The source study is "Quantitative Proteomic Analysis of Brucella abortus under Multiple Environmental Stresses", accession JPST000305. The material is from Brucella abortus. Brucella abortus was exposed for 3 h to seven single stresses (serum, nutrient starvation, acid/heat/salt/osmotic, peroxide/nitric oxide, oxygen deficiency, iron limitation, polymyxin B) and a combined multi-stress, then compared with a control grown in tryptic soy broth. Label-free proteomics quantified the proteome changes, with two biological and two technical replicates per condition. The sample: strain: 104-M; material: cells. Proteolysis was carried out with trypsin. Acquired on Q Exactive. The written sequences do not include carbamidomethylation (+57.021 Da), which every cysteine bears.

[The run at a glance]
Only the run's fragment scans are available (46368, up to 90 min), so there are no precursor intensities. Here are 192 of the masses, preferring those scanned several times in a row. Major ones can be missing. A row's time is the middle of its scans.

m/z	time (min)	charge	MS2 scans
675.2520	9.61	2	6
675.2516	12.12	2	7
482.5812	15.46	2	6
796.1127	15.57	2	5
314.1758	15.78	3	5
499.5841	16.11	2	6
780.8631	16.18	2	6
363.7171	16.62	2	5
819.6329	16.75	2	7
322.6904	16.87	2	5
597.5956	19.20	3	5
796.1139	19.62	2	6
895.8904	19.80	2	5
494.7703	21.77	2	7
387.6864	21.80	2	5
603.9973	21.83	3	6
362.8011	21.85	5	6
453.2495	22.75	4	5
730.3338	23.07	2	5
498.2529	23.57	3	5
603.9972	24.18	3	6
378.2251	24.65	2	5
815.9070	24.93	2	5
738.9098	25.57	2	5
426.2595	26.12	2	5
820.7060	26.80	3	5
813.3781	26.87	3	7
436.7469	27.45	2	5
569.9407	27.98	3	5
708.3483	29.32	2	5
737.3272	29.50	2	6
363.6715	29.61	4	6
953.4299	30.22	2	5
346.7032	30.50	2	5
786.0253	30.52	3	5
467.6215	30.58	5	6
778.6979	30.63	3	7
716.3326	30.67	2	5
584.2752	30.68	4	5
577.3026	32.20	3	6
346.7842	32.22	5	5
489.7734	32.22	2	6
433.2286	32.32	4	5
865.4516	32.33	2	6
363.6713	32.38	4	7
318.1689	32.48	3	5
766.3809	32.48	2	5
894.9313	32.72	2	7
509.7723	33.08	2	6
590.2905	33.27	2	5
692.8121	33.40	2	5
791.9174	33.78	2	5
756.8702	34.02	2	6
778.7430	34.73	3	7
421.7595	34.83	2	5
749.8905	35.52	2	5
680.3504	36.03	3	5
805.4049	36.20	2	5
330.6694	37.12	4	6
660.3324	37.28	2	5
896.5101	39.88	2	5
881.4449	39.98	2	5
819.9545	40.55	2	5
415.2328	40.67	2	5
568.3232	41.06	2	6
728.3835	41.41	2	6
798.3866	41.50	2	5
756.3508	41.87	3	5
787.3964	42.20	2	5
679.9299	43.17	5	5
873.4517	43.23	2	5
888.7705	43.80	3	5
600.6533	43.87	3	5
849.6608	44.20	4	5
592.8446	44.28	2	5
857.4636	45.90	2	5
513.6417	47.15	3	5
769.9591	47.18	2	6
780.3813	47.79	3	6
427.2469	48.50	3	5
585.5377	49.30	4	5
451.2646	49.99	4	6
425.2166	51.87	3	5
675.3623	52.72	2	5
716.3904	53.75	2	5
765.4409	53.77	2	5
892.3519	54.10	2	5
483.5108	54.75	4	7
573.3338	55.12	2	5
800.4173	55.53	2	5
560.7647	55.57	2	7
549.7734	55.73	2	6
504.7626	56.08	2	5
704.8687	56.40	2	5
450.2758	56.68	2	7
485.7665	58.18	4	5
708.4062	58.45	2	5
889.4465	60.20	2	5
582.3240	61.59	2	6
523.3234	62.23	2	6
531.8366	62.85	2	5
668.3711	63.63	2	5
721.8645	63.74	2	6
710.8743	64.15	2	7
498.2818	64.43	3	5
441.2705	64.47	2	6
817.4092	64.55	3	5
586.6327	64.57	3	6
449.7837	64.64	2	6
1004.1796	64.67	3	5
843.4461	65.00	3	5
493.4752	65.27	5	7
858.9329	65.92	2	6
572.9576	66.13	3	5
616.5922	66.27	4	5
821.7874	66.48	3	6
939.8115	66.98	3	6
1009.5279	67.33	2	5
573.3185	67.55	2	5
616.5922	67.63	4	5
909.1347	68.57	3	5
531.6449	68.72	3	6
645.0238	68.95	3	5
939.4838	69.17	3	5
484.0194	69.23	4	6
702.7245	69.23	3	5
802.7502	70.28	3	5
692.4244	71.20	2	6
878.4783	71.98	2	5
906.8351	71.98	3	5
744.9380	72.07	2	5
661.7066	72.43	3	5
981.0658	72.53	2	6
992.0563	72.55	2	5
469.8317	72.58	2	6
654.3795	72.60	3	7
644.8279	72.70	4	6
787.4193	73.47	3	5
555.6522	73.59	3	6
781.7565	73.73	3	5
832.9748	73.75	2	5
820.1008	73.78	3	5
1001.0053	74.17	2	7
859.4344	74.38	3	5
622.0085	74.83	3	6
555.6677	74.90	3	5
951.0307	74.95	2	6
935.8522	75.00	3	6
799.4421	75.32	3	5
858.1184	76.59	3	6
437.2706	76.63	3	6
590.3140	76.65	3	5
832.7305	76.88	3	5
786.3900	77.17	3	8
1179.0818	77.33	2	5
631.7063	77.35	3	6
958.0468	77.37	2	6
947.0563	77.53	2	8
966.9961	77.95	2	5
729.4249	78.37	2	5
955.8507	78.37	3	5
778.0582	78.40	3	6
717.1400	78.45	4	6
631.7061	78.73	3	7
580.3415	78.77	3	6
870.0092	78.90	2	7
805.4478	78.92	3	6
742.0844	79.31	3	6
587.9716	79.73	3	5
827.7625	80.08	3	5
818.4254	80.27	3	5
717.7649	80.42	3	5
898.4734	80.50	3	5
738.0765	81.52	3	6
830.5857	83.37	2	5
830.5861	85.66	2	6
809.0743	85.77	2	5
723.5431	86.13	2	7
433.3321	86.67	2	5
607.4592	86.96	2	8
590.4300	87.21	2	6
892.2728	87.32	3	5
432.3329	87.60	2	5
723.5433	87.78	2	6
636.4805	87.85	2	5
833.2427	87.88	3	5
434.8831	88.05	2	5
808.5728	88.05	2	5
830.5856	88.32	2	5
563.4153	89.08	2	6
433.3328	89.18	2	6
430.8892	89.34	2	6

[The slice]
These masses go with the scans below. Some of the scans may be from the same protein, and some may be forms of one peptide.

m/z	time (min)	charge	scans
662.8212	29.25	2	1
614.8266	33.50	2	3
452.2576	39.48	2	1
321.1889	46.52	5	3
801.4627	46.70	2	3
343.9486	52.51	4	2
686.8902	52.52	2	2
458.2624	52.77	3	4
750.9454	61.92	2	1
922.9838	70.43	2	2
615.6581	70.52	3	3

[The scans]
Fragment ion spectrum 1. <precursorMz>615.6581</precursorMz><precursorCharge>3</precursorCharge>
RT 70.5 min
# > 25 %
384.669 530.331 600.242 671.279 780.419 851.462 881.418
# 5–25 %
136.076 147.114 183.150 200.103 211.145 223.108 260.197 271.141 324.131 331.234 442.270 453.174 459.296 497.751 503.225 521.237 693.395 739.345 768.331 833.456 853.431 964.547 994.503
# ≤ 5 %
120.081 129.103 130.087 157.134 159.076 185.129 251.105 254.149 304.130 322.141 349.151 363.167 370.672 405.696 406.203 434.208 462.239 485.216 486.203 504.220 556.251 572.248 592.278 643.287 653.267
Explained peaks:
147.11  y1+
260.20  y2+
331.23  y3+
459.30  y4+
530.33  y5+
693.40  y6+
780.42  y7+
851.46  y8+
964.55  y9+
324.13  b3+
453.17  b4+
600.24  b5+
671.28  b6+
768.33  b7+
384.67  b7++
881.42  b8+
994.50  b9+
497.75  b9++
129.10  y1-H2O+
130.09  y1-NH3+
442.27  y4-NH3+
833.46  y8-H2O+
653.27  b6-H2O+
159.08  a2+
572.25  a5+
643.29  a6+
157.13  internal LA-CO
183.15  internal PL-CO
185.13  internal LA
200.10  internal AQ
211.15  internal PL
223.11  internal SY-CO
251.11  internal SY
271.14  internal AQA
304.13  internal ASY-H2O
322.14  internal ASY
363.17  internal YAQ
485.22  internal AHEF
120.08  F immonium
136.08  Y immonium
ID: DAHEFAPLLASYAQALK
Certainty: high, 99%
Also possible: n/a

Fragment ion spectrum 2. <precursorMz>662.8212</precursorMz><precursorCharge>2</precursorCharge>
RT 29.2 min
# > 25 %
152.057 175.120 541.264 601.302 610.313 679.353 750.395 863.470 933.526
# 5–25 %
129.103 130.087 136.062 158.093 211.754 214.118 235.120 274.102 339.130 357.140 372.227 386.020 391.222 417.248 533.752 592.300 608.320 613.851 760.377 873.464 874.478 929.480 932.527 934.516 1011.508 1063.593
Explained peaks: nothing assigned
ID: not identified

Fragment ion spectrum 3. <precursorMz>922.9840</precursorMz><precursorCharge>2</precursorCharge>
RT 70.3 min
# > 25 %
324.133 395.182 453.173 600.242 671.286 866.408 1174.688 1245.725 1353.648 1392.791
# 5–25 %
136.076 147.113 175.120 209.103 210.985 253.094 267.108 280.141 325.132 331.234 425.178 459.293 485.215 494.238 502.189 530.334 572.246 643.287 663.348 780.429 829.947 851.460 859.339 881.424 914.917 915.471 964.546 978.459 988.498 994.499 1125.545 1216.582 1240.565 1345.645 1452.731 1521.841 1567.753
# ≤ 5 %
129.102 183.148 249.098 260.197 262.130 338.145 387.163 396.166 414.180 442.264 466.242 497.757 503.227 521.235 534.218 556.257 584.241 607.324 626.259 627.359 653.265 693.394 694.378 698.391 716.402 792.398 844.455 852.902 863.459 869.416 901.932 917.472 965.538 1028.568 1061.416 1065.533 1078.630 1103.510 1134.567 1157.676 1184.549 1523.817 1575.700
The same neutral mass as scan 1, at another charge and at about the same time. The peaks in common include scan 1's y2+, y3+, y4+, y5+, y6+, y7+, y8+ and y9+.
Explained peaks:
147.11  y1+
260.20  y2+
331.23  y3+
459.29  y4+
530.33  y5+
693.39  y6+
780.43  y7+
851.46  y8+
964.55  y9+
1174.69  y11+
1245.73  y12+
1392.79  y13+
1521.84  y14+
829.95  y15++
324.13  b3+
453.17  b4+
600.24  b5+
671.29  b6+
881.42  b8+
994.50  b9+
497.76  b9++
1065.53  b10+
129.10  y1-H2O+
442.26  y4-NH3+
1157.68  y11-NH3+
653.27  b6-H2O+
1134.57  b11-H2O+
1567.75  b15-H2O+
425.18  a4+
572.25  a5+
643.29  a6+
209.10  internal AH
249.10  internal HE-H2O
267.11  internal HE
338.15  internal AHE
396.17  internal HEF-H2O
414.18  internal HEF
485.22  internal AHEF
136.08  Y immonium
ID: DAHEFAPLLASYAQALK
Certainty: high, 99%
Also possible: n/a
Likely interfering peptide: AAHDVLDFWEPLYDR, charge 2, m/z 923.95; its peaks: y1+ 175.12, b3+ 280.14, b5+ 494.24, b6+ 607.32, y5+ 663.35, b8+ 869.42, y8+ 1125.55, y9+ 1240.57, y10+ 1353.65

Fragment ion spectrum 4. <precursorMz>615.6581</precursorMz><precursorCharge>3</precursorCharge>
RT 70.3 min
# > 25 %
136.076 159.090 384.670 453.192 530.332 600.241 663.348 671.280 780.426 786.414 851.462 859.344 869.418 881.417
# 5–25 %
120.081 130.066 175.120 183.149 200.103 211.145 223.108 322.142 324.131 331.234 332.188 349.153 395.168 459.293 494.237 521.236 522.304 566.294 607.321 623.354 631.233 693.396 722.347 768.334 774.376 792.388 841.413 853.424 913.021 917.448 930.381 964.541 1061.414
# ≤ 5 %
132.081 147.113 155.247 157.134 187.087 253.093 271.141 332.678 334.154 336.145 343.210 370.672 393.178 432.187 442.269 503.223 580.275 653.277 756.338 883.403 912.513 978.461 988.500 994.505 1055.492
Same precursor as scan 1 and at about the same time. The peaks in common include scan 1's y1+, y3+, y4+, y5+, y6+, y7+, y8+ and y9+.
Explained peaks:
147.11  y1+
331.23  y3+
459.29  y4+
530.33  y5+
693.40  y6+
780.43  y7+
851.46  y8+
964.54  y9+
324.13  b3+
600.24  b5+
671.28  b6+
336.15  b6++
768.33  b7+
384.67  b7++
881.42  b8+
994.51  b9+
442.27  y4-NH3+
653.28  b6-H2O+
841.41  b16-NH3++
853.42  a8+
183.15  internal PL-CO
200.10  internal AQ
211.15  internal PL
271.14  internal AQA
322.14  internal ASY
393.18  internal ASYA
120.08  F immonium
136.08  Y immonium
ID: DAHEFAPLLASYAQALK
Certainty: high, 99%
Also possible: n/a
Likely interfering peptide: AAHDVLDFWEPLYDR, charge 3, m/z 616.30; its peaks: y1+ 175.12, b4+ 395.17, b5+ 494.24, y4+ 566.29, b6+ 607.32, y5+ 663.35, b7+ 722.35, y6+ 792.39, b8+ 869.42, b9+ 1055.49

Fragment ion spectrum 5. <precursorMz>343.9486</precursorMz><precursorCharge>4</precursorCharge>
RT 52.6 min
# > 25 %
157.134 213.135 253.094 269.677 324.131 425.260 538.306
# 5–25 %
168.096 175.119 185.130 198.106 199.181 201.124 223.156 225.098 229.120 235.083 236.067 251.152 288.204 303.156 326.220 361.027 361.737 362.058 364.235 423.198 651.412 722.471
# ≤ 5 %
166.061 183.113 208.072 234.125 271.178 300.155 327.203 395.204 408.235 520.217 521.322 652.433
Explained peaks:
175.12  y1+
288.20  y2+
425.26  y3+
213.14  y3++
269.68  y4++
326.22  y5++
722.47  y6+
361.74  y6++
253.09  b2+
324.13  b3+
423.20  b4+
271.18  y2-NH3+
408.24  y3-NH3+
521.32  y4-NH3+
235.08  b2-H2O+
520.22  b5-H2O+
225.10  a2+
395.20  a4+
157.13  internal IA-CO
185.13  internal IA
201.12  internal DI-CO
223.16  internal LH-CO
229.12  internal DI
251.15  internal LH
300.16  internal DIA
364.24  internal LLH
ID: DHAVDIALLHLR
Certainty: high, 99%
Also possible: n/a

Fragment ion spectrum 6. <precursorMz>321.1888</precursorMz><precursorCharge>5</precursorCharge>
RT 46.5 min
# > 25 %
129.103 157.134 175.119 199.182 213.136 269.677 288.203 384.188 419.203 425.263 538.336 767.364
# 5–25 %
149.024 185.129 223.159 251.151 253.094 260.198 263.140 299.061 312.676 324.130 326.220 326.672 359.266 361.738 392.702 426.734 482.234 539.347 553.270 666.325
Compared with scan 5, the neutral mass is about 229.14 Da heavier. Shared peaks include scan 5's y1+, y2+, y3+, y3++, y4++, y5++ and y6++. Moved by the same mass: scan 5's b2+ to 482.23 (b4+ here), b3+ to 553.27 (b5+ here).
Explained peaks:
175.12  y1+
288.20  y2+
425.26  y3+
213.14  y3++
538.34  y4+
269.68  y4++
326.22  y5++
361.74  y6++
482.23  b4+
553.27  b5+
326.67  b6++
767.36  b7+
384.19  b7++
157.13  internal IA-CO
185.13  internal IA
251.15  internal LH
253.09  internal DH
324.13  internal DHA
ID: TKDHAVDIALLHLR
Certainty: high, 99%
Also possible: n/a

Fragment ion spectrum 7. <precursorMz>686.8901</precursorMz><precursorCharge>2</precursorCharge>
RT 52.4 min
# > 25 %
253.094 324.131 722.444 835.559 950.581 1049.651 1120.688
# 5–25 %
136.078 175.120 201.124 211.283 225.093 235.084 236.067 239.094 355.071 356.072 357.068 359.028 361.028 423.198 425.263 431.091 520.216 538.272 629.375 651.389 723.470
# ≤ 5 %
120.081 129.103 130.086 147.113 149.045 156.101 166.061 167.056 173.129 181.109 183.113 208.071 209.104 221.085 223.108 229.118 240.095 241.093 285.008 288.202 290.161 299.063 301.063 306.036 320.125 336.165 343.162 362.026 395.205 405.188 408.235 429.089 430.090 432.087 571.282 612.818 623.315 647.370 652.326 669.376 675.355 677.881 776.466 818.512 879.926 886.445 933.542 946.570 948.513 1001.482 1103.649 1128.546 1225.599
Same neutral mass as scan 5, in a different charge state and at about the same time. Shared peaks include that scan's b2+, b3+, b4+, y1+, y2+ and y3+.
Explained peaks:
175.12  y1+
288.20  y2+
425.26  y3+
835.56  y7+
950.58  y8+
1049.65  y9+
1120.69  y10+
629.38  y11++
253.09  b2+
324.13  b3+
423.20  b4+
948.51  b9+
408.24  y3-NH3+
235.08  b2-H2O+
405.19  b4-H2O+
520.22  b5-H2O+
395.21  a4+
677.88  parent-H2O++
181.11  internal HA-CO
201.12  internal DI-CO
209.10  internal HA
229.12  internal DI
ID: DHAVDIALLHLR
Certainty: high, 99%
Also possible: n/a

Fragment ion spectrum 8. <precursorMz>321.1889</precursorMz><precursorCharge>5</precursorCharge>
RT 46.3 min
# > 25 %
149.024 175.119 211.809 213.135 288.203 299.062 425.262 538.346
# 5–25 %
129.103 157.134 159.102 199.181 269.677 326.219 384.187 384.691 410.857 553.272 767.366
Same precursor as scan 6 and at about the same time. The peaks in common include scan 6's b7++, y1+, y2+, y3+, y3++, y4+, y4++ and y5++.
Explained peaks:
175.12  y1+
288.20  y2+
425.26  y3+
213.14  y3++
538.35  y4+
269.68  y4++
326.22  y5++
553.27  b5+
767.37  b7+
384.19  b7++
ID: TKDHAVDIALLHLR
Certainty: high, 99%
Also possible: n/a

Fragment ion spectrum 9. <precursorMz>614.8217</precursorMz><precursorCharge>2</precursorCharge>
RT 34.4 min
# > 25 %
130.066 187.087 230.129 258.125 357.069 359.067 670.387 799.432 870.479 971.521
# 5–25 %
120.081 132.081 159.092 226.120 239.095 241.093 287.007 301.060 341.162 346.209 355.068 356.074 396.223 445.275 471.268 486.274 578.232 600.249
Explained peaks:
346.21  y4+
445.28  y5+
670.39  y7+
799.43  y8+
870.48  y9+
971.52  y10+
258.13  b2+
341.16  b3-H2O+
230.13  a2+
226.12  internal PQ
396.22  internal PQVA
159.09  W immonium
ID: AWTAEPQVAGAK
Certainty: high, 99%
Also possible: n/a

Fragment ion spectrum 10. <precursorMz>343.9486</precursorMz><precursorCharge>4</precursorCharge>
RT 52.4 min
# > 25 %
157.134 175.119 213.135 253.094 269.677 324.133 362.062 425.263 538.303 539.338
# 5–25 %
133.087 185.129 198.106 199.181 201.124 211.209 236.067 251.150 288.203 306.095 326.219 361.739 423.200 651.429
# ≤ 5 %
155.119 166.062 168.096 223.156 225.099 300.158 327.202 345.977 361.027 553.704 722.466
Same precursor as scan 5 and at about the same time. Shared peaks include that scan's y1+, y2+, y3+, y3++, y4++, y5++, y6+ and y6++.
Explained peaks:
175.12  y1+
288.20  y2+
425.26  y3+
213.14  y3++
269.68  y4++
651.43  y5+
326.22  y5++
722.47  y6+
361.74  y6++
253.09  b2+
324.13  b3+
423.20  b4+
225.10  a2+
157.13  internal IA-CO
185.13  internal IA
223.16  internal LH-CO
251.15  internal LH
300.16  internal DIA
ID: DHAVDIALLHLR
Certainty: high, 99%
Also possible: n/a

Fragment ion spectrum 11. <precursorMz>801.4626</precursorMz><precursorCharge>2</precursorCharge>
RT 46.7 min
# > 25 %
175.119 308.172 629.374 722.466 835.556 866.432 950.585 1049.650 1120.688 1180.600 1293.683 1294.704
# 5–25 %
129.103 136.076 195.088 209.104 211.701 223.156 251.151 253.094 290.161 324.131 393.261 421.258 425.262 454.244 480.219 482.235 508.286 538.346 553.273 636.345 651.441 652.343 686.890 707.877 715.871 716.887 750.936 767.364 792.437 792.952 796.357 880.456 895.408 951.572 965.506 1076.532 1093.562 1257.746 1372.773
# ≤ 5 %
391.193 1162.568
The same neutral mass as scan 8, at another charge and at about the same time. Shared peaks include scan 8's b5+, b7+, y1+, y3+ and y4+.
Explained peaks:
175.12  y1+
425.26  y3+
538.35  y4+
722.47  y6+
835.56  y7+
950.59  y8+
1049.65  y9+
1120.69  y10+
1257.75  y11+
629.37  y11++
1372.77  y12+
686.89  y12++
750.94  y13++
482.24  b4+
553.27  b5+
652.34  b6+
767.36  b7+
880.46  b8+
454.24  a4+
792.95  parent-NH3++
209.10  internal HA
223.16  internal LH-CO
251.15  internal LH
253.09  internal DH
308.17  internal HAV
324.13  internal DHA
ID: TKDHAVDIALLHLR
Certainty: high, 99%
Also possible: n/a

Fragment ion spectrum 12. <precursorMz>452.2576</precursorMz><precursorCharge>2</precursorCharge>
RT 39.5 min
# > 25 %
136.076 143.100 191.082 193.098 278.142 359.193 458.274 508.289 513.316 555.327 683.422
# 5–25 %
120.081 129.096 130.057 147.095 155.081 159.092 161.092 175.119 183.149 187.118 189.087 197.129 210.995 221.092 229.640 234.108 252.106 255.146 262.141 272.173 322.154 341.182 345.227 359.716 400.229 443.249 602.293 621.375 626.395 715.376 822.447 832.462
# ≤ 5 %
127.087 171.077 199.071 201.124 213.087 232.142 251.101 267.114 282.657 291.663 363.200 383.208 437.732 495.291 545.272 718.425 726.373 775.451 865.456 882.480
Explained peaks:
175.12  y1+
232.14  y2+
345.23  y3+
508.29  y4+
621.38  y5+
718.43  y6+
359.72  y6++
775.45  y7+
832.46  y8+
443.25  parent-H2O++
136.08  Y immonium
ID: AGGPLYLGR
Certainty: high, 99%
Also possible: n/a

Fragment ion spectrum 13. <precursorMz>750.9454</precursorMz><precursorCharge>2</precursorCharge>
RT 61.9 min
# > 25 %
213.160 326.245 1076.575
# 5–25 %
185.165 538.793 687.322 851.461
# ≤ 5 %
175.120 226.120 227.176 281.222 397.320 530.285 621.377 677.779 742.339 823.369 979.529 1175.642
Explained peaks:
175.12  y1+
621.38  y5+
851.46  y7+
979.53  y8+
1076.58  y9+
538.79  y9++
1175.64  y10+
213.16  b2+
326.25  b3+
530.29  y9-NH3++
185.17  a2+
226.12  internal PQ
227.18  internal LL
ID: VLLVPQTEIGLYR
Certainty: high, 99%
Also possible: n/a

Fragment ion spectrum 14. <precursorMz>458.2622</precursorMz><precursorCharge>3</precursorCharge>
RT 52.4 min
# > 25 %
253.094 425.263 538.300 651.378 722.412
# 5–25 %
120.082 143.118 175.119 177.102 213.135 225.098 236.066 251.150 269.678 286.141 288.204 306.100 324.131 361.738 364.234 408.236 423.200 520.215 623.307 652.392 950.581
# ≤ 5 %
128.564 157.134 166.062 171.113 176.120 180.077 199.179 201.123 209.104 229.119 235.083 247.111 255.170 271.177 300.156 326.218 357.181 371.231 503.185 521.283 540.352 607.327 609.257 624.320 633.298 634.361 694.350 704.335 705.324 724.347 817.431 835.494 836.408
The same neutral mass as scan 5, in a different charge state and at about the same time. Shared peaks include scan 5's b4+, y1+, y2+, y3+, y3++, y4++, y5++ and y6++.
Explained peaks:
175.12  y1+
288.20  y2+
425.26  y3+
213.14  y3++
269.68  y4++
326.22  y5++
361.74  y6++
950.58  y8+
253.09  b2+
324.13  b3+
423.20  b4+
271.18  y2-NH3+
408.24  y3-NH3+
235.08  b2-H2O+
520.22  b5-H2O+
633.30  b6-H2O+
704.34  b7-H2O+
225.10  a2+
143.12  internal AV-CO
171.11  internal AV
201.12  internal DI-CO
209.10  internal HA
229.12  internal DI
251.15  internal LH
286.14  internal AVD
300.16  internal DIA
364.23  internal LLH
ID: DHAVDIALLHLR
Certainty: high, 99%
Also possible: n/a

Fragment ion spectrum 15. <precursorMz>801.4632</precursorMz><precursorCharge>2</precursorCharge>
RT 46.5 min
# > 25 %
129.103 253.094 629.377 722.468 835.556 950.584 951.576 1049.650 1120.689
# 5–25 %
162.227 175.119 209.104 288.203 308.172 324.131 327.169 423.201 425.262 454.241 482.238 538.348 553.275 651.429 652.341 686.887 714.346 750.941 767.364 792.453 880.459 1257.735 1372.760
Same precursor as scan 11 and at about the same time. The peaks in common include scan 11's y8+, y9+, y10+, y11+, y11++, y12+, y12++ and y13++.
Explained peaks:
175.12  y1+
288.20  y2+
425.26  y3+
538.35  y4+
651.43  y5+
722.47  y6+
835.56  y7+
950.58  y8+
1049.65  y9+
1120.69  y10+
1257.74  y11+
629.38  y11++
1372.76  y12+
686.89  y12++
750.94  y13++
482.24  b4+
553.28  b5+
652.34  b6+
767.36  b7+
880.46  b8+
327.17  b3-H2O+
454.24  a4+
792.45  parent-H2O++
209.10  internal HA
253.09  internal DH
308.17  internal HAV
324.13  internal DHA
423.20  internal DHAV
ID: TKDHAVDIALLHLR
Certainty: high, 99%
Also possible: n/a

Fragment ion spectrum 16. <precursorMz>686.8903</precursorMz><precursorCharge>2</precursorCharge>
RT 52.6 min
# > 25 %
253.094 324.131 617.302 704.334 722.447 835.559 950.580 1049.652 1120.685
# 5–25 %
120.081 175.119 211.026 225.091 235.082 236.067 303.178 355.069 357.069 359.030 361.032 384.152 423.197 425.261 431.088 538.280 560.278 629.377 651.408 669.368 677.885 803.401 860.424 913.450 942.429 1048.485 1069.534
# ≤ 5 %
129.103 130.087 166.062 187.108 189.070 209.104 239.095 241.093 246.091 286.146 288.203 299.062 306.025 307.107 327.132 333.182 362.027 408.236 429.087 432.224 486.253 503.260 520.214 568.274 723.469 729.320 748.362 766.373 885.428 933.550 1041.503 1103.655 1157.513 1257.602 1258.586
The same precursor as scan 7 and at about the same time. Recurring here: scan 7's y1+, y2+, y3+, y7+, y8+, y9+, y10+ and y11++.
Explained peaks:
175.12  y1+
288.20  y2+
425.26  y3+
835.56  y7+
950.58  y8+
1049.65  y9+
1120.69  y10+
629.38  y11++
253.09  b2+
324.13  b3+
423.20  b4+
408.24  y3-NH3+
933.55  y8-NH3+
1103.66  y10-NH3+
235.08  b2-H2O+
520.21  b5-H2O+
704.33  b7-H2O+
677.89  parent-H2O++
209.10  internal HA
ID: DHAVDIALLHLR
Certainty: high, 99%
Also possible: n/a
Likely interfering peptide: ALGPNDPTFVGMGVSGGAEGAR, charge 3, m/z 687.34; its peaks: y3+ 303.18, y4+ 432.22, y5+ 503.26, y6+ 560.28, b6+ 568.27, y7+ 617.30, b8+ 766.37, y9+ 803.40, y10+ 860.42, y12+ 1048.49, b11+ 1069.53, b13+ 1257.60

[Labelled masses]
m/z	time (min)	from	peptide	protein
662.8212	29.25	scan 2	unknown	-
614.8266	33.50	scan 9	AWTAEPQVAGAK	Bifunctional protein PutA (Q578K6)
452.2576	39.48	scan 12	AGGPLYLGR	Bifunctional protein PutA (Q578K6)
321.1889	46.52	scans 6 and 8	TKDHAVDIALLHLR	Acetyltransferase, GNAT family (Q57AZ1)
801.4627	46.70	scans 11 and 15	TKDHAVDIALLHLR	Acetyltransferase, GNAT family (Q57AZ1)
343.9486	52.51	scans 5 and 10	DHAVDIALLHLR	Acetyltransferase, GNAT family (Q57AZ1)
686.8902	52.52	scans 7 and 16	DHAVDIALLHLR	Acetyltransferase, GNAT family (Q57AZ1)
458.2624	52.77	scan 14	DHAVDIALLHLR	Acetyltransferase, GNAT family (Q57AZ1)
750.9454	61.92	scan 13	VLLVPQTEIGLYR	Bifunctional protein PutA (Q578K6)
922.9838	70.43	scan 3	DAHEFAPLLASYAQALK	Acetyltransferase, GNAT family (Q57AZ1)
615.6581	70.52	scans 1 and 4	DAHEFAPLLASYAQALK	Acetyltransferase, GNAT family (Q57AZ1)

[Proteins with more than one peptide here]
- Scans 1, 3, 4, 5, 6, 7, 8, 10, 11, 14, 15 and 16: 3 peptides of Acetyltransferase, GNAT family (BruAb1_1881, Q57AZ1). These scans cover residues 2-32 of its 152 residues.
- Scans 9, 12 and 13: 3 peptides of Bifunctional protein PutA (BruAb2_0509, Q578K6). These scans cover residues 567-578, 1016-1024 and 1096-1108 of its 1227 residues.